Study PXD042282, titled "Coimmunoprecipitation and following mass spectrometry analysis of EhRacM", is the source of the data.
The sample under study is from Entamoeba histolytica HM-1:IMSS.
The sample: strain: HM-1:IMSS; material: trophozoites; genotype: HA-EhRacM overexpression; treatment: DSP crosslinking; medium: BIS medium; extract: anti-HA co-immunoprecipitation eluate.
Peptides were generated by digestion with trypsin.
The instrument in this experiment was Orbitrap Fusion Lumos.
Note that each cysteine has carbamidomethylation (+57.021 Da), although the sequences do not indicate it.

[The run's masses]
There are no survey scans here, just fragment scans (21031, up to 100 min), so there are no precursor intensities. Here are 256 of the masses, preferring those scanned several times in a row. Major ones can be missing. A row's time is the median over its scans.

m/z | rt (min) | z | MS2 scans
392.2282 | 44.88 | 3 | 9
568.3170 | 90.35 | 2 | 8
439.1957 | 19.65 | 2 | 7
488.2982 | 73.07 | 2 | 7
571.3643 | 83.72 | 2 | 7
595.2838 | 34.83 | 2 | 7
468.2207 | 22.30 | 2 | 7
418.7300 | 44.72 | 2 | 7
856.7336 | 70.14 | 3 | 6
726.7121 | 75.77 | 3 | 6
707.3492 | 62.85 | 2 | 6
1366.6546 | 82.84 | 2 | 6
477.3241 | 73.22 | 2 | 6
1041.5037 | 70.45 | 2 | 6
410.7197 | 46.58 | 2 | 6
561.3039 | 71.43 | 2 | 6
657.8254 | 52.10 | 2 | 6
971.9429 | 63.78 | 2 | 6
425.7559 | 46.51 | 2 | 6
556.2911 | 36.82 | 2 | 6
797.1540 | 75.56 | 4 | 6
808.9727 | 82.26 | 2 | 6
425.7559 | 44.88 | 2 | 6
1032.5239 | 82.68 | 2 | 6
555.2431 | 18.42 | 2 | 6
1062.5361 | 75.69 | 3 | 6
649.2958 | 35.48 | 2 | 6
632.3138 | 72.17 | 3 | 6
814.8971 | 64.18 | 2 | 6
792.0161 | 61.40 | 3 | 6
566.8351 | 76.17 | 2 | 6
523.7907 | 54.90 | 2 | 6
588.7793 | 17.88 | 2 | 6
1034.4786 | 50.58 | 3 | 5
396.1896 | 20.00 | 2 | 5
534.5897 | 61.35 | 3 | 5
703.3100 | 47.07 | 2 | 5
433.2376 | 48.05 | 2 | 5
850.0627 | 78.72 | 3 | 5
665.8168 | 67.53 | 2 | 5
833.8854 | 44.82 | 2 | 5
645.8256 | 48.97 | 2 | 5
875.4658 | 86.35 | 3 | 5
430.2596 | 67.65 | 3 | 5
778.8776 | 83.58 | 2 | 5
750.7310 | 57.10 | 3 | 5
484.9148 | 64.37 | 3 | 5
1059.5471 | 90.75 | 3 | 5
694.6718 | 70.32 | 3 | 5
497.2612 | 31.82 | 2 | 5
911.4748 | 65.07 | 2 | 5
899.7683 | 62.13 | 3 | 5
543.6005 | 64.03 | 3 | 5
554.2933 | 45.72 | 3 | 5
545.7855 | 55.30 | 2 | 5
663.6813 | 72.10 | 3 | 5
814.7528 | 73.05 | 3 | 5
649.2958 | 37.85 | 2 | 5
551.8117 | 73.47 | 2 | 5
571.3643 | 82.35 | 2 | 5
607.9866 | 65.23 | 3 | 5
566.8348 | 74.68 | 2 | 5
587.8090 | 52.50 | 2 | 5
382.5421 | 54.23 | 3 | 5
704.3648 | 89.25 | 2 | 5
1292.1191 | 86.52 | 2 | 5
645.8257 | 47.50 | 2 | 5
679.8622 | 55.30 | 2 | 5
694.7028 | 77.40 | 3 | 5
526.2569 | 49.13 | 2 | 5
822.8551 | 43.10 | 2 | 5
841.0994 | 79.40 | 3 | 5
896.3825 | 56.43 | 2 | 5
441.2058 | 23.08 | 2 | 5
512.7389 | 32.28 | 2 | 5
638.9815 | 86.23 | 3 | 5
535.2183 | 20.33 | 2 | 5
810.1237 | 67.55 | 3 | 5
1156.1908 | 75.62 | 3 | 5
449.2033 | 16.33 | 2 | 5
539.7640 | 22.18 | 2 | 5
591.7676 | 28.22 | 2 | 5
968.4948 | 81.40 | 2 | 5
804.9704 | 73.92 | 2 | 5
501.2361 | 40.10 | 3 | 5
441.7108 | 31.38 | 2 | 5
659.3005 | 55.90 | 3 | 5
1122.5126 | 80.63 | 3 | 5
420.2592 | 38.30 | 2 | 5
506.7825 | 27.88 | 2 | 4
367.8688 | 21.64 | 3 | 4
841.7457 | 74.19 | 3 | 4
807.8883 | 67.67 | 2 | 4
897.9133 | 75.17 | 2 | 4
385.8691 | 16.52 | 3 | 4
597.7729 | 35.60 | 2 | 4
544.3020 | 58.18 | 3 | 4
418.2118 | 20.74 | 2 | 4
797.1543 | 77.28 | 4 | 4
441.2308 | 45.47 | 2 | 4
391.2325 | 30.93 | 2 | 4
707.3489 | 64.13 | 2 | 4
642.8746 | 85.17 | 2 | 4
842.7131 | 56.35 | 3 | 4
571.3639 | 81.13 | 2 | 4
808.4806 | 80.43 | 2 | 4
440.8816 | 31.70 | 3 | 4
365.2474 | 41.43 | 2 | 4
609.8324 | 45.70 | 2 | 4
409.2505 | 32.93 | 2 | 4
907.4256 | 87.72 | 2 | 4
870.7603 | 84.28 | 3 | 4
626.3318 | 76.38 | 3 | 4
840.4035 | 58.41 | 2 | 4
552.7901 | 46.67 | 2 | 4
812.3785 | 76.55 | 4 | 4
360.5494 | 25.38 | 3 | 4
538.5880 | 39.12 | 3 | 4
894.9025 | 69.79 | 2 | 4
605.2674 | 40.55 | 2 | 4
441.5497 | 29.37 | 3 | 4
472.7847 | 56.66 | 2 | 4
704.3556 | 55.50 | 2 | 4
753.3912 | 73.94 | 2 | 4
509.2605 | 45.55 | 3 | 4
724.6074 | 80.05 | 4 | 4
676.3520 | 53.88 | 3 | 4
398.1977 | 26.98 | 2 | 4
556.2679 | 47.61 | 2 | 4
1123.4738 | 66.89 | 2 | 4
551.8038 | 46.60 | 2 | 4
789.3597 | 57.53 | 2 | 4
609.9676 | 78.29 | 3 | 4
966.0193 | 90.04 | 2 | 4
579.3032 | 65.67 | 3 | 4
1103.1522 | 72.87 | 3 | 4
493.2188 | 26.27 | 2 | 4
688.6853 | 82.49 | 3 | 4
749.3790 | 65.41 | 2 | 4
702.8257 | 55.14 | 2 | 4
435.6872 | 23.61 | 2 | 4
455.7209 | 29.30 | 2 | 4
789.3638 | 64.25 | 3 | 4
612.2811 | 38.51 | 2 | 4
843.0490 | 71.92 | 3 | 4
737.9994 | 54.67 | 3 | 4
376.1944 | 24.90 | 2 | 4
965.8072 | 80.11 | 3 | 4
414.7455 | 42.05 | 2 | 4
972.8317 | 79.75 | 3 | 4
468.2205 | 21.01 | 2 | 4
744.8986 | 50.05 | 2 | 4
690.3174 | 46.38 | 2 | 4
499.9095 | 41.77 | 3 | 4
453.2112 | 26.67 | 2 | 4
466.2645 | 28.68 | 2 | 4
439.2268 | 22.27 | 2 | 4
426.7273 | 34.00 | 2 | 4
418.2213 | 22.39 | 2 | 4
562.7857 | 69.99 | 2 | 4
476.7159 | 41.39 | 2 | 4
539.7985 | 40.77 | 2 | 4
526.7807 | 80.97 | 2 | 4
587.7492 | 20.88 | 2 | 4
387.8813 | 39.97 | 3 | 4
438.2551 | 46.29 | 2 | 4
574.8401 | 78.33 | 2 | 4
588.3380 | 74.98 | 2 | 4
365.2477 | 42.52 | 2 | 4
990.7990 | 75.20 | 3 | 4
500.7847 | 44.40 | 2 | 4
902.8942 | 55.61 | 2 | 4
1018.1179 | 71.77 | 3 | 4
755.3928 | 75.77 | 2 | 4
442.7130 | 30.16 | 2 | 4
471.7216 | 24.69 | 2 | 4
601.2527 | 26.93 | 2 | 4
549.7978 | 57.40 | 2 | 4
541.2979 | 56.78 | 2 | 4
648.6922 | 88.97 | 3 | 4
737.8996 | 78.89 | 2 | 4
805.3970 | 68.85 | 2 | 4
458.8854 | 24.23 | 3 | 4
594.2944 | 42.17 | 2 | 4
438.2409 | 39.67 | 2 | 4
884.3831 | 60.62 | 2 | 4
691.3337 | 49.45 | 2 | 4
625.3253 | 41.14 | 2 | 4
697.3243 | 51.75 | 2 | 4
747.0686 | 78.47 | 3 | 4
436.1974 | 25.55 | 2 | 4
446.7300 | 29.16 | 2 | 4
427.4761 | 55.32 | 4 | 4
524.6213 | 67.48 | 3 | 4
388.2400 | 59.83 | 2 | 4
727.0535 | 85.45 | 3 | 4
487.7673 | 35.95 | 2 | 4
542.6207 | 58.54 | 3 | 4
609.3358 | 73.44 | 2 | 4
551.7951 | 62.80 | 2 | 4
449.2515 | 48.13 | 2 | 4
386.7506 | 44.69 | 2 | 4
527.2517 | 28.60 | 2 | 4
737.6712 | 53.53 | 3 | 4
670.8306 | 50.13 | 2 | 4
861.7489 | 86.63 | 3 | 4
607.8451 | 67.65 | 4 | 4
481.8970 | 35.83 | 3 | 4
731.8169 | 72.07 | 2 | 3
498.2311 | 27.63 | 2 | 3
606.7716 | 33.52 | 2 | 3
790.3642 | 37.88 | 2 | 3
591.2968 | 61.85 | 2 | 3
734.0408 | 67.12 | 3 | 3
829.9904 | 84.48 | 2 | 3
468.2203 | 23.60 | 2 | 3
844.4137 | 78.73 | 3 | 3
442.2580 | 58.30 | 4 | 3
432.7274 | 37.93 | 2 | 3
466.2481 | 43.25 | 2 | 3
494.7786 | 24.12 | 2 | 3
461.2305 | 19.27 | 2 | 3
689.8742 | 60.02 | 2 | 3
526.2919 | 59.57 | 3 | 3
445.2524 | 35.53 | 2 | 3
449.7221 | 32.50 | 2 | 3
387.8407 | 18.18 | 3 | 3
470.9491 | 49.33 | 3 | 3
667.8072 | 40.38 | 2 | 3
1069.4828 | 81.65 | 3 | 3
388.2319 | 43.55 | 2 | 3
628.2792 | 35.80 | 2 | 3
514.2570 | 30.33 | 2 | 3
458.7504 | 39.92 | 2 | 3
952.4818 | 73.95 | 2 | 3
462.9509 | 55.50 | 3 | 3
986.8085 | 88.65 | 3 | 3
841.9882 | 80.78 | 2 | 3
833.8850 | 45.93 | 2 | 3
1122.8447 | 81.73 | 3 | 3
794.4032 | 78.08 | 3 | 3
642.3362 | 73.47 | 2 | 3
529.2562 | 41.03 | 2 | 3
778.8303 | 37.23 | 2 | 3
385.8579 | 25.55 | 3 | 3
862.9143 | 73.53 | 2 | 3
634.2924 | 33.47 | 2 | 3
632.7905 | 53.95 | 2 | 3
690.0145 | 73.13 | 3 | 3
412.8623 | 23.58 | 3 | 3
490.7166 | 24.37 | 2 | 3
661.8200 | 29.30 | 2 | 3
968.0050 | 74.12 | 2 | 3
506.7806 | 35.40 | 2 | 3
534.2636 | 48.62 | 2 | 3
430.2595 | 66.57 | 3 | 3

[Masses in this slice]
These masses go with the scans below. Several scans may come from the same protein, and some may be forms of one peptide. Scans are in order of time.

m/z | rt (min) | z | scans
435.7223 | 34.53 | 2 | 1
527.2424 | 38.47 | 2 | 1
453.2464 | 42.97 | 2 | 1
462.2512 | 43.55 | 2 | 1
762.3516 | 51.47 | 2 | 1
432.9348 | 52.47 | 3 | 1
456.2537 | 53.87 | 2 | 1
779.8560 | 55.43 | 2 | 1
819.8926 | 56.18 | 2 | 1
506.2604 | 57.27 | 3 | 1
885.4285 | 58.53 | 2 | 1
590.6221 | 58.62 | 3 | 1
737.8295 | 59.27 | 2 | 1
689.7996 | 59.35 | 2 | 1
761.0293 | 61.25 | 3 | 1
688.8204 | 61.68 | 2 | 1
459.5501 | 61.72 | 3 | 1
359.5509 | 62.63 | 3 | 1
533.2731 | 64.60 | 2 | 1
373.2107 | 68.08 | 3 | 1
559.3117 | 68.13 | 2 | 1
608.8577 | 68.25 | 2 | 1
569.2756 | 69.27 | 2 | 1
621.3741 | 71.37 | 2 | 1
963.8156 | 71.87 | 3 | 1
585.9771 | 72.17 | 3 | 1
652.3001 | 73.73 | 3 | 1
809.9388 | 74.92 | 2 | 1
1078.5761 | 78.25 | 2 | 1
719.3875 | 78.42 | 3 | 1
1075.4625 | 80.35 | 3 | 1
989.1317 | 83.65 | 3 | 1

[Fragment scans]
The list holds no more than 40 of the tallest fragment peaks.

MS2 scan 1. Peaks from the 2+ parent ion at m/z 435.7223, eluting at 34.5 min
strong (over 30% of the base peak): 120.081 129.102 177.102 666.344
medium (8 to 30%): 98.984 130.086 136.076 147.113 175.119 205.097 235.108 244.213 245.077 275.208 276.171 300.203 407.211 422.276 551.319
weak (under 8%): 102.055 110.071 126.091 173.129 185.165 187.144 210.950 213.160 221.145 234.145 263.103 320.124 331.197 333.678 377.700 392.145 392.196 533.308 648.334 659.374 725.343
Ion assignments: 147.113 -> y1, 275.208 -> y2, 422.276 -> y3, 551.319 -> y4, 666.344 -> y5, 333.678 -> y5^2, 407.211 -> y6^2, 205.097 -> b2, 320.124 -> b3, 129.102 -> y1-18, 130.086 -> y1-17, 533.308 -> y4-18, 648.334 -> y5-18, 177.102 -> a2, 235.108 -> int FD-28, 245.077 -> int DE, 263.103 -> int FD, 276.171 -> int FK, 392.145 -> int FDE, 102.055 -> imm. E, 120.081 -> imm. F
Possible sequences:
1) GFDEFKK	0.99
From: 4-alpha-glucanotransferase (EHI_148560, C4LT26)

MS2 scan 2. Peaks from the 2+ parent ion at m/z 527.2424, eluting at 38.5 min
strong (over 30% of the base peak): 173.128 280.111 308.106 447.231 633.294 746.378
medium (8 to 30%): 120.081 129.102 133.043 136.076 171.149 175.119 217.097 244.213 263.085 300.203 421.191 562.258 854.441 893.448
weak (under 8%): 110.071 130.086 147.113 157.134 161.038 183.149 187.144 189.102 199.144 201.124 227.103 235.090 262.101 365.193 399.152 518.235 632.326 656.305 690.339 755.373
Ion assignments: 175.119 -> y1, 447.231 -> y4, 562.258 -> y5, 633.294 -> y6, 746.378 -> y7, 893.448 -> y8, 308.106 -> b2, 421.191 -> b3, 133.043 -> a1, 280.111 -> a2, 518.235 -> parent-18^2, 120.081 -> imm. F
Possible sequences:
1) CFIADANSR	0.99
From: 4-alpha-glucanotransferase (EHI_148560, C4LT26)

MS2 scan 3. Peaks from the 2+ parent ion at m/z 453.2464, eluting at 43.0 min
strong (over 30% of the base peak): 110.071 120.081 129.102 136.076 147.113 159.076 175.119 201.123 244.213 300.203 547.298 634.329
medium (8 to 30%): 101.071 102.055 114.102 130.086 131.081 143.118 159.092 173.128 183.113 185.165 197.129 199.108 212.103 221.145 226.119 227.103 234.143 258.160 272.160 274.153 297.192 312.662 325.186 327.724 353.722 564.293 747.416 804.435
Ion assignments: 175.119 -> y1, 547.298 -> y4, 274.153 -> y4^2, 634.329 -> y5, 747.416 -> y6, 804.435 -> y7, 159.076 -> b2, 272.160 -> b3, 131.081 -> a2, 101.071 -> imm. Q, 120.081 -> imm. F
Possible sequences:
1) TGLSPQFR	0.99
From: 4-alpha-glucanotransferase (EHI_148560, C4LT26)

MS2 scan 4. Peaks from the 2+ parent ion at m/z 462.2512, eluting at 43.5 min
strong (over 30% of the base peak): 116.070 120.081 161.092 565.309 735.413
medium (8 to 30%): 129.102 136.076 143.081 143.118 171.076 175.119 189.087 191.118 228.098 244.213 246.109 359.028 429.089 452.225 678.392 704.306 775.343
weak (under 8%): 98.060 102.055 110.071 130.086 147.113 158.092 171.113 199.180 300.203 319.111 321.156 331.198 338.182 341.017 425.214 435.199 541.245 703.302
Ion assignments: 175.119 -> y1, 338.182 -> y2, 452.225 -> y3, 565.309 -> y4, 678.392 -> y5, 735.413 -> y6, 189.087 -> b2, 246.109 -> b3, 158.092 -> y1-17, 321.156 -> y2-17, 435.199 -> y3-17, 171.076 -> b2-18, 228.098 -> b3-18, 161.092 -> a2, 143.118 -> int GL-28, 171.113 -> int GL, 136.076 -> imm. Y
Possible sequences:
1) STGLINYR	0.99
From: 4-alpha-glucanotransferase (EHI_148560, C4LT26)

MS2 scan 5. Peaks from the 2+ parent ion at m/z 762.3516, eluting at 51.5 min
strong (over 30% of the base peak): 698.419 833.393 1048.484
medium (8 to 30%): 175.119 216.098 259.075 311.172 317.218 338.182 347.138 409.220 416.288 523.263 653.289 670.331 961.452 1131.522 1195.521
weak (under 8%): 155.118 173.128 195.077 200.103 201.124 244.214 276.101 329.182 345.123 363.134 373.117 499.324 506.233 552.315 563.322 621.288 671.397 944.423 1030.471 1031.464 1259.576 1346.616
Ion assignments: 175.119 -> y1, 338.182 -> y2, 409.220 -> y3, 523.263 -> y4, 670.331 -> y5, 833.393 -> y6, 961.452 -> y7, 1048.484 -> y8, 1195.521 -> y9, 201.124 -> b2, 329.182 -> b3, 506.233 -> y4-17, 944.423 -> y7-17, 1030.471 -> y8-18, 1031.464 -> y8-17, 1131.522 -> y9-64, 1259.576 -> y10-64, 653.289 -> y10-18^2, 1346.616 -> y11-64, 311.172 -> b3-18, 173.128 -> a2, 216.098 -> int SQ, 276.101 -> int QM[+15.9949], 345.123 -> int SQM[+15.9949]-18, 363.134 -> int SQM[+15.9949]
Possible sequences:
1) LSQM[+15.9949]SQYFNAYR	0.99
From: 4-alpha-glucanotransferase (EHI_148560, C4LT26)

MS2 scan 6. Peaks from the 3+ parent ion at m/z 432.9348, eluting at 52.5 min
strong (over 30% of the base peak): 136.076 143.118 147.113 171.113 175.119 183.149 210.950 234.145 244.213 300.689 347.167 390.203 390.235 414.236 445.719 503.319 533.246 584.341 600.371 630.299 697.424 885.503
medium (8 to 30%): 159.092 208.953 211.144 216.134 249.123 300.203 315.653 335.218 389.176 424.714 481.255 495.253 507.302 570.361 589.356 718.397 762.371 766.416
Ion assignments: 147.113 -> y1, 234.145 -> y2, 390.235 -> y4, 503.319 -> y5, 600.371 -> y6, 300.689 -> y6^2, 885.503 -> y9, 507.302 -> y10^2, 171.113 -> b2, 584.341 -> b6, 697.424 -> b7, 216.134 -> y2-18, 143.118 -> a2, 183.149 -> int LP-28, 211.144 -> int LP, 414.236 -> int LKGD
Possible sequences:
1) VALKGDLPIGVSK	0.99
From: 4-alpha-glucanotransferase (EHI_148560, C4LT26)
Probably mixed in: IGLM[+15.9949]HGHQVIPWGDR, 4+, precursor 433.72. Ions: 175.119 -> y1, 347.167 -> y3, 533.246 -> y4, 630.299 -> y5, 762.371 -> b7

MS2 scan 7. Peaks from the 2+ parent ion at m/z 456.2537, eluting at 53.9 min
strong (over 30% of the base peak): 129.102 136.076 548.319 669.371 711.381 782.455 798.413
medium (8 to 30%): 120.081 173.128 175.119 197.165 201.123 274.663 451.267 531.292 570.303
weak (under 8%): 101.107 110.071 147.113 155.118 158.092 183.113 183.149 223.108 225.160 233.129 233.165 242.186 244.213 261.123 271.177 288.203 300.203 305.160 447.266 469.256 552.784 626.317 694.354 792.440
Ion assignments: 175.119 -> y1, 288.203 -> y2, 451.267 -> y3, 548.319 -> y4, 274.663 -> y4^2, 711.381 -> y5, 798.413 -> y6, 201.123 -> b2, 158.092 -> y1-17, 271.177 -> y2-17, 531.292 -> y4-17, 694.354 -> y5-17, 183.113 -> b2-18, 173.128 -> a2, 233.129 -> int YP-28, 261.123 -> int YP, 136.076 -> imm. Y
Possible sequences:
1) LSYPYIR	0.99
From: 4-alpha-glucanotransferase (EHI_148560, C4LT26)
Probably mixed in: KLVTFFR, 2+, precursor 455.78. Ions: 242.186 -> b2, 469.256 -> y3, 570.303 -> y4, 669.371 -> y5, 782.455 -> y6

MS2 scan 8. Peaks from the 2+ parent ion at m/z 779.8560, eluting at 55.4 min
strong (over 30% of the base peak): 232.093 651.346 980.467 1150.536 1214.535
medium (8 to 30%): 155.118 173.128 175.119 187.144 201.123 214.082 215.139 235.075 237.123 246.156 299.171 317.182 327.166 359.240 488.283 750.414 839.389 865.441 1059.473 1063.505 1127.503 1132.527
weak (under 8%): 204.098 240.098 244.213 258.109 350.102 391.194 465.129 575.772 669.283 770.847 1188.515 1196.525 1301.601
Ion assignments: 175.119 -> y1, 391.194 -> y3, 669.283 -> y5, 839.389 -> y7, 1059.473 -> y9, 1188.515 -> y10, 1301.601 -> y11, 258.109 -> b2, 240.098 -> b2-18, 770.847 -> parent-18^2
Possible sequences:
1) QELEGYGIYDTDR	0.90
From: 4-alpha-glucanotransferase (EHI_148560, C4LT26)

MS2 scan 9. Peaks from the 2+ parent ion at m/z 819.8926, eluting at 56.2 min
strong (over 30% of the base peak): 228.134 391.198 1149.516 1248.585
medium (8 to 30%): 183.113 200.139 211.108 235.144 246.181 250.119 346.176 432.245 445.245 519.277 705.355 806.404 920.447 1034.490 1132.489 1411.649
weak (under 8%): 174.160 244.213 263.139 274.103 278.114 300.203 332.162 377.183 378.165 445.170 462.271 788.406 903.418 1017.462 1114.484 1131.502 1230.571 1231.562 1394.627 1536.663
Ion assignments: 246.181 -> y2, 432.245 -> y4, 519.277 -> y5, 705.355 -> y6, 806.404 -> y7, 920.447 -> y8, 1034.490 -> y9, 1149.516 -> y10, 1248.585 -> y11, 1411.649 -> y12, 228.134 -> b2, 391.198 -> b3, 903.418 -> y8-17, 1017.462 -> y9-17, 1131.502 -> y10-18, 1132.489 -> y10-17, 1230.571 -> y11-18, 1231.562 -> y11-17, 1394.627 -> y12-17, 211.108 -> b2-17, 200.139 -> a2, 235.144 -> int YV-28, 250.119 -> int NY-28, 263.139 -> int YV, 274.103 -> int SGE, 278.114 -> int NY, 377.183 -> int NYV, 378.165 -> int YVD, 445.170 -> int DNNT
Possible sequences:
1) LNYVDNNTWSGEVK	0.99
From: 4-alpha-glucanotransferase (EHI_148560, C4LT26)

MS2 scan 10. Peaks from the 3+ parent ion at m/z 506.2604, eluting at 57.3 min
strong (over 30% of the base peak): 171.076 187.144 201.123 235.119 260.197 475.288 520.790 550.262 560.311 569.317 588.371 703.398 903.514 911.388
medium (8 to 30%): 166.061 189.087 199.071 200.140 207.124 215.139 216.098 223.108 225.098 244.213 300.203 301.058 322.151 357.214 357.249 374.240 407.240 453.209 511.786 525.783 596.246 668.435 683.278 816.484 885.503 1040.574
Ion assignments: 260.197 -> y2, 374.240 -> y3, 475.288 -> y4, 588.371 -> y5, 703.398 -> y6, 816.484 -> y7, 903.514 -> y8, 1040.574 -> y9, 520.790 -> y9^2, 569.317 -> y10^2, 357.214 -> y3-17, 885.503 -> y8-18, 511.786 -> y9-18^2, 560.311 -> y10-18^2, 199.071 -> b2-18, 596.246 -> b5-18, 683.278 -> b6-18, 911.388 -> b8-18, 189.087 -> a2, 187.144 -> int LT-28, 201.123 -> int SL, 207.124 -> int PH-28, 215.139 -> int LT, 216.098 -> int TN, 225.098 -> int HS, 235.119 -> int PH, 322.151 -> int PHS, 453.209 -> int HSLD, 550.262 -> int PHSLD
Possible sequences:
1) ESYPHSLDLTNLK	0.99
From: 4-alpha-glucanotransferase (EHI_148560, C4LT26)

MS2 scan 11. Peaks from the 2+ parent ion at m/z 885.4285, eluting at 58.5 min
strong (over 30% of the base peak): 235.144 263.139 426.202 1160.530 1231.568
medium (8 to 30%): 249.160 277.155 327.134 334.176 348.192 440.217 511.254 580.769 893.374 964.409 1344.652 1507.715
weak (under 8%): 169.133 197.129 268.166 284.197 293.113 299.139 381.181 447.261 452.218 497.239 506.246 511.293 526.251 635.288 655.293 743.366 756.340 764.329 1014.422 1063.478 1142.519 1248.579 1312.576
Ion assignments: 506.246 -> y4, 635.288 -> y5, 764.329 -> y6, 893.374 -> y7, 964.409 -> y8, 1063.478 -> y9, 1160.530 -> y10, 580.769 -> y10^2, 1231.568 -> y11, 1344.652 -> y12, 1507.715 -> y13, 263.139 -> b2, 426.202 -> b3, 1142.519 -> y10-18, 235.144 -> a2, 169.133 -> int PV-28, 197.129 -> int PV, 249.160 -> int YI-28, 268.166 -> int APV, 277.155 -> int YI, 299.139 -> int YY-28, 327.134 -> int YY, 348.192 -> int YIA, 440.217 -> int YYI, 511.254 -> int YYIA, 526.251 -> int PVAEE, 655.293 -> int PVAEEE
Possible sequences:
1) VYYIAPVAEEETEEK	0.99
From: 4-alpha-glucanotransferase (EHI_148560, C4LT26)

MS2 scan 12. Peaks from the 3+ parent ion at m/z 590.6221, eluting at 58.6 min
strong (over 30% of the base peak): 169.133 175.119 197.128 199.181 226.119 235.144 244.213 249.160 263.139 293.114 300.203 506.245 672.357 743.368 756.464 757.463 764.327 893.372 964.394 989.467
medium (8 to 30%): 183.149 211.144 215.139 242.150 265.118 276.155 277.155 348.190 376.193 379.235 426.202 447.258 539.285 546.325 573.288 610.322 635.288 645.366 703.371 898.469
Same neutral mass as scan 11, in a different charge state and at about the same time. Recurring here: that scan's b2, b3, y4, y5, y6 and y7.
Ion assignments: 276.155 -> y2, 506.245 -> y4, 635.288 -> y5, 764.327 -> y6, 893.372 -> y7, 263.139 -> b2, 426.202 -> b3, 539.285 -> b4, 610.322 -> b5, 235.144 -> a2
Possible sequences:
1) VYYIAPVAEEETEEK	0.99
From: 4-alpha-glucanotransferase (EHI_148560, C4LT26)
Probably mixed in: GHHIAGVPQIPLVVNSK, 3+, precursor 589.34. Ions: 348.190 -> y3, 447.258 -> y4, 546.325 -> y5, 573.288 -> b6, 672.357 -> b7, 756.464 -> y7

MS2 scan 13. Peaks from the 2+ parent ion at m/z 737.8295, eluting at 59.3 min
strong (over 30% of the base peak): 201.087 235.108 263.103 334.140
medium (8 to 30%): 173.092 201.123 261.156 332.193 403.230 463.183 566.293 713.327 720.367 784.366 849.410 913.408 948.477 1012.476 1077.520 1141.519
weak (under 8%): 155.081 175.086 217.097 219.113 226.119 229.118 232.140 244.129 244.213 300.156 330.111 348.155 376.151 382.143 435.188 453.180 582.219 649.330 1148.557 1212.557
Ion assignments: 261.156 -> y2, 332.193 -> y3, 403.230 -> y4, 566.293 -> y5, 713.327 -> y6, 784.366 -> y7, 913.408 -> y8, 1012.476 -> y9, 1141.519 -> y10, 1212.557 -> y11, 263.103 -> b2, 334.140 -> b3, 463.183 -> b4, 244.129 -> y2-17, 649.330 -> y6-64, 720.367 -> y7-64, 849.410 -> y8-64, 948.477 -> y9-64, 1077.520 -> y10-64, 1148.557 -> y11-64, 235.108 -> a2, 435.188 -> a4, 173.092 -> int AE-28, 201.087 -> int AE, 201.123 -> int EV-28, 219.113 -> int FA, 229.118 -> int EV, 300.156 -> int AEV, 348.155 -> int FAE, 382.143 -> int AM[+15.9949]Y, 453.180 -> int AM[+15.9949]YA
Possible sequences:
1) DFAEVEAM[+15.9949]YAANK	0.99
From: 4-alpha-glucanotransferase (EHI_148560, C4LT26)

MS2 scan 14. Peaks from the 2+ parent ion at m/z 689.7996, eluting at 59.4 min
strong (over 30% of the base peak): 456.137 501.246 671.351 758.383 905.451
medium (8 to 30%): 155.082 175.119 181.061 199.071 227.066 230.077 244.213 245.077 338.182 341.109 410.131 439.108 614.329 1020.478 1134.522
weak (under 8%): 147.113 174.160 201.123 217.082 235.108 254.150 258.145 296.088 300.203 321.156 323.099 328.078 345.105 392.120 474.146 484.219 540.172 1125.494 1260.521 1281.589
Ion assignments: 175.119 -> y1, 338.182 -> y2, 501.246 -> y3, 614.329 -> y4, 671.351 -> y5, 758.383 -> y6, 905.451 -> y7, 1020.478 -> y8, 1134.522 -> y9, 245.077 -> b2, 474.146 -> b4, 321.156 -> y2-17, 484.219 -> y3-17, 227.066 -> b2-18, 341.109 -> b3-18, 456.137 -> b4-18, 217.082 -> a2, 230.077 -> int DN, 235.108 -> int FS, 258.145 -> int SGL, 345.105 -> int DND
Possible sequences:
1) EDNDFSGLYYR	0.99
From: 4-alpha-glucanotransferase (EHI_148560, C4LT26)

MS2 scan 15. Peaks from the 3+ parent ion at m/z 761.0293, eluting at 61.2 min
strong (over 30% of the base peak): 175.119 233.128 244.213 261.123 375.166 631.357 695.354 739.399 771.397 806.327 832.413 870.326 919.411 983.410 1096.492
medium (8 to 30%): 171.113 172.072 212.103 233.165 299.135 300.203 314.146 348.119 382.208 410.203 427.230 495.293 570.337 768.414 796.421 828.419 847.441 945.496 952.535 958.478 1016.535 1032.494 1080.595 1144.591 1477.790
Ion assignments: 175.119 -> y1, 695.354 -> y5, 832.413 -> y6, 945.496 -> y7, 1016.535 -> y8, 1144.591 -> y9, 771.397 -> y13^2, 828.419 -> y14^2, 958.478 -> y16^2, 631.357 -> y5-64, 768.414 -> y6-64, 952.535 -> y8-64, 1080.595 -> y9-64, 1477.790 -> y13-64, 739.399 -> y13-64^2, 796.421 -> y14-64^2, 348.119 -> b3-18, 299.135 -> int PNS, 375.166 -> int PYN
Possible sequences:
1) DSYPYNPNSVQALHPM[+15.9949]YLR	0.99
From: 4-alpha-glucanotransferase (EHI_148560, C4LT26)

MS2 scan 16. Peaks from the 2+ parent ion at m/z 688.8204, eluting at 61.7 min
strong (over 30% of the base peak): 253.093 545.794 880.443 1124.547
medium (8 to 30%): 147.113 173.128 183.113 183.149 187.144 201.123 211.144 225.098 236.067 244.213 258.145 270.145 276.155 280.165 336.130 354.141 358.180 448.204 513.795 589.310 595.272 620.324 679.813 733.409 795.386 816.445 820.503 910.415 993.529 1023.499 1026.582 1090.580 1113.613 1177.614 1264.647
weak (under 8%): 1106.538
Ion assignments: 147.113 -> y1, 276.155 -> y2, 448.204 -> y4, 595.272 -> y5, 795.386 -> y7, 910.415 -> y8, 1023.499 -> y9, 1124.547 -> y10, 253.093 -> b2, 354.141 -> b3, 258.145 -> y2-18, 1106.538 -> y10-18, 336.130 -> b3-18, 225.098 -> a2, 679.813 -> parent-18^2
Possible sequences:
1) DHTLDSLFGDEK	0.99
From: 4-alpha-glucanotransferase (EHI_148560, C4LT26)
Probably mixed in: ISSPLM[+15.9949]LGSSIEK, 2+, precursor 689.37. Ions: 201.123 -> b2, 620.324 -> y6, 733.409 -> y7, 880.443 -> y8, 993.529 -> y9, 1090.580 -> y10, 1177.614 -> y11, 1264.647 -> y12

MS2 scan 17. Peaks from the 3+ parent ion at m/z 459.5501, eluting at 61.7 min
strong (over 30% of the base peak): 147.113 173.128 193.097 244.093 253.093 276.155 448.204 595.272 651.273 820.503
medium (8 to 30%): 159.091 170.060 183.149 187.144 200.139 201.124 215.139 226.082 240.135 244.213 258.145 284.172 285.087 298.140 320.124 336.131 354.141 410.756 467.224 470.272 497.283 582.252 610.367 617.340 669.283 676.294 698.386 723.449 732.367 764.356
Same neutral mass as scan 16, at another charge and at about the same time. Recurring here: that scan's b2, b3, y1, y2, y4 and y5.
Ion assignments: 147.113 -> y1, 276.155 -> y2, 448.204 -> y4, 595.272 -> y5, 298.140 -> y5^2, 253.093 -> b2, 354.141 -> b3, 467.224 -> b4, 582.252 -> b5, 669.283 -> b6, 258.145 -> y2-18, 336.131 -> b3-18, 651.273 -> b6-18, 764.356 -> b7-18, 187.144 -> int TL-28, 215.139 -> int TL, 320.124 -> int FGD
Possible sequences:
1) DHTLDSLFGDEK	0.99
From: 4-alpha-glucanotransferase (EHI_148560, C4LT26)
Probably mixed in: SLENIPLINVHK, 3+, precursor 459.60. Ions: 201.124 -> b2, 284.172 -> y2, 497.283 -> y4, 610.367 -> y5, 723.449 -> y6, 820.503 -> y7

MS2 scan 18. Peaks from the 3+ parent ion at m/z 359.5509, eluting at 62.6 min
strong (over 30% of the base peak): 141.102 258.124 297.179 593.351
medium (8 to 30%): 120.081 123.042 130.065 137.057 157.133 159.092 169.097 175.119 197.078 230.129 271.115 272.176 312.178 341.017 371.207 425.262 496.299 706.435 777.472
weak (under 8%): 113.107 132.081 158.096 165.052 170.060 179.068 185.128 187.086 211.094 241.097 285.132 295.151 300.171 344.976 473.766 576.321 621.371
Ion assignments: 175.119 -> y1, 312.178 -> y2, 425.262 -> y3, 496.299 -> y4, 593.351 -> y5, 297.179 -> y5^2, 706.435 -> y6, 777.472 -> y7, 300.171 -> b2, 371.207 -> b3, 295.151 -> y2-17, 576.321 -> y5-17, 473.766 -> y8-17^2, 272.176 -> a2, 141.102 -> int PA-28, 157.133 -> int AI-28, 169.097 -> int PA, 185.128 -> int AI, 230.129 -> int WA-28, 258.124 -> int WA, 159.092 -> imm. W
Possible sequences:
1) IWAIPAIHR	0.99
From: 4-alpha-glucanotransferase (EHI_148560, C4LT26)

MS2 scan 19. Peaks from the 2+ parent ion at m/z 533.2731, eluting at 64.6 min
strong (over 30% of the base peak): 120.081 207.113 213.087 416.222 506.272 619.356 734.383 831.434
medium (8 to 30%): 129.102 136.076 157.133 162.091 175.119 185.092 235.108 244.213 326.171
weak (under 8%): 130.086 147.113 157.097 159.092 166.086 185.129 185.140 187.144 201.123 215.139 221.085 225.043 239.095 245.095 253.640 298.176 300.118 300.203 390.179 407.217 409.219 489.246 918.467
Ion assignments: 175.119 -> y1, 409.219 -> y3, 506.272 -> y4, 253.640 -> y4^2, 619.356 -> y5, 734.383 -> y6, 831.434 -> y7, 416.222 -> y7^2, 918.467 -> y8, 235.108 -> b2, 489.246 -> y4-17, 407.217 -> y7-18^2, 207.113 -> a2, 157.097 -> int SP-28, 185.092 -> int SP, 213.087 -> int PD, 300.118 -> int SPD, 326.171 -> int PDL, 120.081 -> imm. F
Possible sequences:
1) FSPDLPFSR	0.99
From: 4-alpha-glucanotransferase (EHI_148560, C4LT26)

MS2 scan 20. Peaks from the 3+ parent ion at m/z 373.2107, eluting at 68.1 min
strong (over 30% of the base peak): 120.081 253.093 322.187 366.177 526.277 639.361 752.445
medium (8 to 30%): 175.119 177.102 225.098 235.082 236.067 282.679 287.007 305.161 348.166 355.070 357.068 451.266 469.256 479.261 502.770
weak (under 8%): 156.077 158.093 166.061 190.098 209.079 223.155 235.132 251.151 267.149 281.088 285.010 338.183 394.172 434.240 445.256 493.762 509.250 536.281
Ion assignments: 175.119 -> y1, 322.187 -> y2, 469.256 -> y3, 235.132 -> y3^2, 526.277 -> y4, 639.361 -> y5, 752.445 -> y6, 445.256 -> y7^2, 502.770 -> y8^2, 366.177 -> b3, 479.261 -> b4, 158.093 -> y1-17, 305.161 -> y2-17, 509.250 -> y4-17, 493.762 -> y8-18^2, 348.166 -> b3-18, 338.183 -> a3, 451.266 -> a4, 223.155 -> int HI-28, 225.098 -> int DH-28, 251.151 -> int HI, 253.093 -> int DH, 120.081 -> imm. F
Possible sequences:
1) IDHILGFFR	0.99
From: 4-alpha-glucanotransferase (EHI_148560, C4LT26)

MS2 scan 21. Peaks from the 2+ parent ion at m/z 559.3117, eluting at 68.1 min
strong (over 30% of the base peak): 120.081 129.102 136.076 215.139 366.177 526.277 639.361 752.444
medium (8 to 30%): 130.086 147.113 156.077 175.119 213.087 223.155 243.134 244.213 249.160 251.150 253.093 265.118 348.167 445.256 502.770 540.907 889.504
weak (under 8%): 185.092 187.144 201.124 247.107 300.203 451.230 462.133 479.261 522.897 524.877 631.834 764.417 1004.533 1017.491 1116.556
Same neutral mass as scan 20, at another charge and at about the same time. The peaks in common include that scan's b3, b4, y1, y4, y5, y6, y7^2 and y8^2.
Ion assignments: 175.119 -> y1, 526.277 -> y4, 639.361 -> y5, 752.444 -> y6, 889.504 -> y7, 445.256 -> y7^2, 1004.533 -> y8, 502.770 -> y8^2, 366.177 -> b3, 479.261 -> b4, 348.167 -> b3-18, 201.124 -> a2, 223.155 -> int HI-28, 251.150 -> int HI, 253.093 -> int DH, 120.081 -> imm. F
Possible sequences:
1) IDHILGFFR	0.99
From: 4-alpha-glucanotransferase (EHI_148560, C4LT26)

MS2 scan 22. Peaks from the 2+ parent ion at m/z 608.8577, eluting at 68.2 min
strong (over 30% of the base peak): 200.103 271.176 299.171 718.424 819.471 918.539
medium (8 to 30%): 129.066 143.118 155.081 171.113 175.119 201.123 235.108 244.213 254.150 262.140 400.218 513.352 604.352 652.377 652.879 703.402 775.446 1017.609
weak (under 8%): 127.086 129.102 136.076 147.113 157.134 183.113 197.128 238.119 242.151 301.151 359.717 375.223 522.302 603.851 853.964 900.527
Ion assignments: 175.119 -> y1, 522.302 -> y4, 718.424 -> y6, 359.717 -> y6^2, 819.471 -> y7, 918.539 -> y8, 1017.609 -> y9, 129.066 -> b2, 200.103 -> b3, 299.171 -> b4, 271.176 -> y2-17, 900.527 -> y8-18, 143.118 -> int AV-28, 171.113 -> int AV, 183.113 -> int VT-18, 197.128 -> int PV, 201.123 -> int VT, 235.108 -> int FS, 242.151 -> int AAV
Possible sequences:
1) GAAVVTPVFSLR	0.99
From: 4-alpha-glucanotransferase (EHI_148560, C4LT26)

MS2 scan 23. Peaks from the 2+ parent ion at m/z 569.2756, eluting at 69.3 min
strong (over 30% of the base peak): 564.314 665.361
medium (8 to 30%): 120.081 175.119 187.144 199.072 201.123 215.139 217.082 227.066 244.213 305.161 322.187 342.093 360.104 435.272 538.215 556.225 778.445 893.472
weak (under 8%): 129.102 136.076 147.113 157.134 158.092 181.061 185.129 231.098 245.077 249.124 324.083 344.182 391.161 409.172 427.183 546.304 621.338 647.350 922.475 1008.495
Ion assignments: 175.119 -> y1, 322.187 -> y2, 435.272 -> y3, 564.314 -> y4, 665.361 -> y5, 778.445 -> y6, 893.472 -> y7, 1008.495 -> y8, 245.077 -> b2, 360.104 -> b3, 158.092 -> y1-17, 305.161 -> y2-17, 546.304 -> y4-18, 647.350 -> y5-18, 227.066 -> b2-18, 342.093 -> b3-18, 556.225 -> b5-18, 217.082 -> a2, 187.144 -> int LT-28, 215.139 -> int LT, 231.098 -> int TE, 344.182 -> int LTE, 120.081 -> imm. F
Possible sequences:
1) EDDLTEIFR	0.99
From: 4-alpha-glucanotransferase (EHI_148560, C4LT26)

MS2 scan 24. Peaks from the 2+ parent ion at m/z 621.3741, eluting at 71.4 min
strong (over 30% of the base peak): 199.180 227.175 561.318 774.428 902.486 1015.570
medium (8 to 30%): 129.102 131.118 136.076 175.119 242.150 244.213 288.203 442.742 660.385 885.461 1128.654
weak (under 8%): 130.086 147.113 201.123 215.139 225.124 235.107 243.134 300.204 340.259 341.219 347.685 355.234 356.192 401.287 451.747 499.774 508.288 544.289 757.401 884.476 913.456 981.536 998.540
Ion assignments: 175.119 -> y1, 288.203 -> y2, 401.287 -> y3, 561.318 -> y4, 660.385 -> y5, 774.428 -> y6, 902.486 -> y7, 451.747 -> y7^2, 1015.570 -> y8, 508.288 -> y8^2, 1128.654 -> y9, 227.175 -> b2, 340.259 -> b3, 544.289 -> y4-17, 757.401 -> y6-17, 885.461 -> y7-17, 998.540 -> y8-17, 499.774 -> y8-17^2, 199.180 -> a2, 242.150 -> int LQ, 355.234 -> int LLQ, 356.192 -> int LQN
Possible sequences:
1) LLLQNVCLIR	0.99
From: 4-alpha-glucanotransferase (EHI_148560, C4LT26)

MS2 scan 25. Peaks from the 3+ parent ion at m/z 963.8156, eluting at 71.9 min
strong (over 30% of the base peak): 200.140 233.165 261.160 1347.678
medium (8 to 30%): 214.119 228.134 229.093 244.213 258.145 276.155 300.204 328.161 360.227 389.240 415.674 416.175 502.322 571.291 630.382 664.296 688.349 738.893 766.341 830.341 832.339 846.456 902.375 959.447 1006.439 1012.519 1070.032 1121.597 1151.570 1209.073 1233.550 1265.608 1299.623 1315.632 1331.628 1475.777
Ion assignments: 276.155 -> y2, 389.240 -> y3, 502.322 -> y4, 630.382 -> y6, 846.456 -> y8, 1347.678 -> y12, 1475.777 -> y13, 1012.519 -> y18^2, 1070.032 -> y19^2, 1151.570 -> y20^2, 1265.608 -> y22^2, 261.160 -> b2, 360.227 -> b3, 258.145 -> y2-18, 571.291 -> b5-17, 233.165 -> a2, 200.140 -> int NL-28, 214.119 -> int VN, 228.134 -> int NL, 229.093 -> int NN, 328.161 -> int VNN
Possible sequences:
1) FLVNNYN[+0.9840]GTYNLKPEFQSEGAILEK	0.98
From: 4-alpha-glucanotransferase (EHI_148560, C4LT26)

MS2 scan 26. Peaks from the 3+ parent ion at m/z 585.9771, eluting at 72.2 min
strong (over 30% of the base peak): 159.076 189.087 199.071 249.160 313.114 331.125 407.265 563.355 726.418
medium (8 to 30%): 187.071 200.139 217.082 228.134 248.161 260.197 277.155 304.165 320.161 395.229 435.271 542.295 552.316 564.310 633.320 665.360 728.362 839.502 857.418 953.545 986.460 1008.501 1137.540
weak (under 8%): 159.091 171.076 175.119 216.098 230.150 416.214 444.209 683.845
Relative to scan 23, this peptide measures about 618.37 Da heavier. Recurring here: that scan's y1, y3, y4, y5 and y8.
Ion assignments: 175.119 -> y1, 435.271 -> y3, 564.310 -> y4, 665.360 -> y5, 1008.501 -> y8, 1137.540 -> y9, 633.320 -> y10^2, 683.845 -> y11^2, 277.155 -> b2, 249.160 -> a2
Possible sequences:
1) YLITKEDDLTEIFR	0.99
From: 4-alpha-glucanotransferase (EHI_148560, C4LT26)
Probably mixed in: DTNIYGVFLK, 2+, precursor 585.32. Ions: 217.082 -> b2, 260.197 -> y2, 331.125 -> b3, 407.265 -> y3, 444.209 -> b4, 563.355 -> y5, 726.418 -> y6, 839.502 -> y7, 953.545 -> y8

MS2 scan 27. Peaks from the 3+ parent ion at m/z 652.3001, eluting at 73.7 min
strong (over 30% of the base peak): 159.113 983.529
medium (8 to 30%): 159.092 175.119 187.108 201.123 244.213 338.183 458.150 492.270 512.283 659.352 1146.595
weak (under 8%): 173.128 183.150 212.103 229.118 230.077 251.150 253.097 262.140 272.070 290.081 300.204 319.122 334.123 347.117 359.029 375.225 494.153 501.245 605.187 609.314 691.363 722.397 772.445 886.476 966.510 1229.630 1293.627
Ion assignments: 262.140 -> y2, 375.225 -> y3, 512.283 -> y4, 659.352 -> y5, 886.476 -> y7, 983.529 -> y8, 492.270 -> y8^2, 1146.595 -> y9, 1293.627 -> y10, 187.108 -> b2, 966.510 -> y8-17, 1229.630 -> y10-64, 159.113 -> a2, 201.123 -> int VE-28, 212.103 -> int PN, 229.118 -> int VE, 251.150 -> int HL, 272.070 -> int EC-18, 290.081 -> int EC, 319.122 -> int CW-28, 334.123 -> int WM[+15.9949], 347.117 -> int CW, 494.153 -> int CWM[+15.9949], 609.314 -> int PNLFH, 722.397 -> int PNLFHL, 159.092 -> imm. W
Possible sequences:
1) SVECWM[+15.9949]YPNLFHLDK	0.99
From: 4-alpha-glucanotransferase (EHI_148560, C4LT26)

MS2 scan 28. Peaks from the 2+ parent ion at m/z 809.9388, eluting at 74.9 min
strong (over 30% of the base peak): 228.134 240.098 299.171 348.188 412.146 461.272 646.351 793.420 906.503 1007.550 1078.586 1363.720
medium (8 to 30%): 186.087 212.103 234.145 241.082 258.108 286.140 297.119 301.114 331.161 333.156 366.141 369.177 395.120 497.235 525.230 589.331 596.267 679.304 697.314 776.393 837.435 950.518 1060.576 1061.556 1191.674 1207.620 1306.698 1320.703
Ion assignments: 837.435 -> y7, 950.518 -> y8, 1078.586 -> y9, 1207.620 -> y10, 1320.703 -> y11, 228.134 -> b2, 299.171 -> b3, 1060.576 -> y9-18, 1061.556 -> y9-17
Possible sequences:
1) LNALEQIDYEAVLK	0.90
From: 4-alpha-glucanotransferase (EHI_148560, C4LT26)
Probably mixed in: EQGDLATLFGQINSK, 2+, precursor 810.91. Ions: 234.145 -> y2, 258.108 -> b2, 348.188 -> y3, 461.272 -> y4, 589.331 -> y5, 646.351 -> y6, 793.420 -> y7, 906.503 -> y8, 1007.550 -> y9, 1191.674 -> y11, 1306.698 -> y12, 1363.720 -> y13

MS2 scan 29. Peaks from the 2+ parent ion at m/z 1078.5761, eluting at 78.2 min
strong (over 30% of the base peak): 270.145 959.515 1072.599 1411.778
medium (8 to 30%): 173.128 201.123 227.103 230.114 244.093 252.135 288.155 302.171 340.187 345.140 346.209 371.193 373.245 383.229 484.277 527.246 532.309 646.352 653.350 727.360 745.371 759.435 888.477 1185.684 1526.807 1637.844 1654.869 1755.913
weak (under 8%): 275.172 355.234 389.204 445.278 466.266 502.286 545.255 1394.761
Ion assignments: 275.172 -> y2, 346.209 -> y3, 445.278 -> y4, 532.309 -> y5, 646.352 -> y6, 759.435 -> y7, 888.477 -> y8, 959.515 -> y9, 1072.599 -> y10, 1185.684 -> y11, 1411.778 -> y13, 1526.807 -> y14, 1654.869 -> y15, 1755.913 -> y16, 201.123 -> b2, 288.155 -> b3, 502.286 -> b5, 745.371 -> b7, 1394.761 -> y13-17, 1637.844 -> y15-17, 270.145 -> b3-18, 383.229 -> b4-18, 484.277 -> b5-18, 727.360 -> b7-18, 173.128 -> a2, 227.103 -> int PE, 230.114 -> int TQ, 244.093 -> int QD, 302.171 -> int SLT, 340.187 -> int PEI, 345.140 -> int TQD, 389.204 -> int SSLT, 653.350 -> int PEILAE
Possible sequences:
1) LSSLTQDPEILAEINSVAQK	0.99
From: 4-alpha-glucanotransferase (EHI_148560, C4LT26)

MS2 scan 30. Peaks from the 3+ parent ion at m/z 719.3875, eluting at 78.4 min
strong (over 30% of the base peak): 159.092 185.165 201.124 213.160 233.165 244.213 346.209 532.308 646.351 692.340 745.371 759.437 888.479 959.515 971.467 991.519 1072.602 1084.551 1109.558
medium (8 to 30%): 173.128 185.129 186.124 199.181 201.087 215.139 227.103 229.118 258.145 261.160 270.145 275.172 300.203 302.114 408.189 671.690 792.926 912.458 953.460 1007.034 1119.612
Same neutral mass as scan 29, at another charge and at about the same time. Shared peaks include scan 29's y2, y3, y5, y6, y7, y8, y9 and y10.
Ion assignments: 275.172 -> y2, 346.209 -> y3, 532.308 -> y5, 646.351 -> y6, 759.437 -> y7, 888.479 -> y8, 959.515 -> y9, 1072.602 -> y10, 201.124 -> b2, 745.371 -> b7, 971.467 -> b9, 1084.551 -> b10, 258.145 -> y2-17, 270.145 -> b3-18, 953.460 -> b9-18, 173.128 -> a2, 185.129 -> int LA, 201.087 -> int AE, 215.139 -> int LT, 227.103 -> int PE
Possible sequences:
1) LSSLTQDPEILAEINSVAQK	0.99
From: 4-alpha-glucanotransferase (EHI_148560, C4LT26)

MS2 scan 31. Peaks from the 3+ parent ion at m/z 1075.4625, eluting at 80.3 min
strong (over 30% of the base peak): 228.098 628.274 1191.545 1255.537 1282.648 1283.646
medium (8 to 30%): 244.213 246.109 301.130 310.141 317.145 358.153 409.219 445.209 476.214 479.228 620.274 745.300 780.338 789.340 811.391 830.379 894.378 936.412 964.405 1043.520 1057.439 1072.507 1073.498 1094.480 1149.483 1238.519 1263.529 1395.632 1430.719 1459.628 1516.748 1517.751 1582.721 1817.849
Ion assignments: 479.228 -> y4, 780.338 -> y6, 894.378 -> y7, 1057.439 -> y8, 1255.537 -> y10, 628.274 -> y10^2, 1459.628 -> y12, 246.109 -> b3, 317.145 -> b4, 789.340 -> b8, 936.412 -> b9, 1094.480 -> b11, 830.379 -> y7-64, 1191.545 -> y10-64, 1238.519 -> y10-17, 1395.632 -> y12-64, 964.405 -> y16-17^2, 228.098 -> b3-18, 301.130 -> int NW, 310.141 -> int PPD, 358.153 -> int NWG, 476.214 -> int PTYN, 620.274 -> int PPDYF
Possible sequences:
1) STGAPPDYFSAGEGQNWGFPTYNWDNM[+15.9949]AK	0.90
From: 4-alpha-glucanotransferase (EHI_148560, C4LT26)

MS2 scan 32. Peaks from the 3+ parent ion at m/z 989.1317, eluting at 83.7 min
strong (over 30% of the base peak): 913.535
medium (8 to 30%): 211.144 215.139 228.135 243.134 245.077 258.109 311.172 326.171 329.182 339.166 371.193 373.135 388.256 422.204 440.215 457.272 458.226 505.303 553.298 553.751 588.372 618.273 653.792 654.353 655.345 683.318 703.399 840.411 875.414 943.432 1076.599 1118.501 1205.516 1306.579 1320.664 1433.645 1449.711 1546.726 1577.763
Ion assignments: 875.414 -> y7, 1118.501 -> y9, 1433.645 -> y12, 1546.726 -> y13, 683.318 -> b6, 943.432 -> b8, 553.751 -> b9^2, 618.273 -> b10^2, 1306.579 -> b11, 653.792 -> b11^2
Possible sequences:
1) M[+15.9949]TPTHVPYYEALIDISNETTSFEYK	0.90
From: 4-alpha-glucanotransferase (EHI_148560, C4LT26)

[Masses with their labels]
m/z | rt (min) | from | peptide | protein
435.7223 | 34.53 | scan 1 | GFDEFKK | 4-alpha-glucanotransferase (C4LT26)
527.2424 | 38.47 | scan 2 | CFIADANSR | 4-alpha-glucanotransferase (C4LT26)
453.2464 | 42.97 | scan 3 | TGLSPQFR | 4-alpha-glucanotransferase (C4LT26)
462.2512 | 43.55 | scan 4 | STGLINYR | 4-alpha-glucanotransferase (C4LT26)
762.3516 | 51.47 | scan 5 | LSQM[+15.9949]SQYFNAYR | 4-alpha-glucanotransferase (C4LT26)
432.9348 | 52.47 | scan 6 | VALKGDLPIGVSK | 4-alpha-glucanotransferase (C4LT26)
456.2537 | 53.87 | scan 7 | LSYPYIR | 4-alpha-glucanotransferase (C4LT26)
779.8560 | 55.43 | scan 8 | QELEGYGIYDTDR | 4-alpha-glucanotransferase (C4LT26)
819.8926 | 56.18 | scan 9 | LNYVDNNTWSGEVK | 4-alpha-glucanotransferase (C4LT26)
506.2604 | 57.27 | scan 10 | ESYPHSLDLTNLK | 4-alpha-glucanotransferase (C4LT26)
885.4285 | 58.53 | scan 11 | VYYIAPVAEEETEEK | 4-alpha-glucanotransferase (C4LT26)
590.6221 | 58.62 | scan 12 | VYYIAPVAEEETEEK | 4-alpha-glucanotransferase (C4LT26)
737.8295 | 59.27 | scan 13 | DFAEVEAM[+15.9949]YAANK | 4-alpha-glucanotransferase (C4LT26)
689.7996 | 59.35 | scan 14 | EDNDFSGLYYR | 4-alpha-glucanotransferase (C4LT26)
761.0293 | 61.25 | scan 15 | DSYPYNPNSVQALHPM[+15.9949]YLR | 4-alpha-glucanotransferase (C4LT26)
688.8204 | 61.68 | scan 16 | DHTLDSLFGDEK | 4-alpha-glucanotransferase (C4LT26)
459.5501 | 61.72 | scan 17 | DHTLDSLFGDEK | 4-alpha-glucanotransferase (C4LT26)
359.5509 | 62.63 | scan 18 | IWAIPAIHR | 4-alpha-glucanotransferase (C4LT26)
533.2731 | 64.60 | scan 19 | FSPDLPFSR | 4-alpha-glucanotransferase (C4LT26)
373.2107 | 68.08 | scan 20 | IDHILGFFR | 4-alpha-glucanotransferase (C4LT26)
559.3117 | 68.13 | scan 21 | IDHILGFFR | 4-alpha-glucanotransferase (C4LT26)
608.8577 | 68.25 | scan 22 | GAAVVTPVFSLR | 4-alpha-glucanotransferase (C4LT26)
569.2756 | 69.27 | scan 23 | EDDLTEIFR | 4-alpha-glucanotransferase (C4LT26)
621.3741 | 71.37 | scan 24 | LLLQNVCLIR | 4-alpha-glucanotransferase (C4LT26)
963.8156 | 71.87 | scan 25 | FLVNNYN[+0.9840]GTYNLKPEFQSEGAILEK | 4-alpha-glucanotransferase (C4LT26)
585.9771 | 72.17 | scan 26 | YLITKEDDLTEIFR | 4-alpha-glucanotransferase (C4LT26)
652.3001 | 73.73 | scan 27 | SVECWM[+15.9949]YPNLFHLDK | 4-alpha-glucanotransferase (C4LT26)
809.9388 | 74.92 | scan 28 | LNALEQIDYEAVLK | 4-alpha-glucanotransferase (C4LT26)
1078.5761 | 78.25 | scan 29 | LSSLTQDPEILAEINSVAQK | 4-alpha-glucanotransferase (C4LT26)
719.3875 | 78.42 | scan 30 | LSSLTQDPEILAEINSVAQK | 4-alpha-glucanotransferase (C4LT26)
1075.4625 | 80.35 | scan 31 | STGAPPDYFSAGEGQNWGFPTYNWDNM[+15.9949]AK | 4-alpha-glucanotransferase (C4LT26)
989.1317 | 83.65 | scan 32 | M[+15.9949]TPTHVPYYEALIDISNETTSFEYK | 4-alpha-glucanotransferase (C4LT26)

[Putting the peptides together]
- Scans 1, 2, 3, 4, 5, 6, 7, 8, 9, 10, 11, 12, 13, 14, 15, 16, 17, 18, 19, 20, 21, 22, 23, 24, 25, 26, 27, 28, 29, 30, 31 and 32: 28 peptides of 4-alpha-glucanotransferase (EHI_148560, C4LT26). These scans cover residues 29-42, 45-66, 72-84, 169-202, 214-228, 239-261, 305-357, 376-382, 411-423, 452-464, 466-509, 519-548, 555-595, 602-634 and 646-655 of its 898 residues.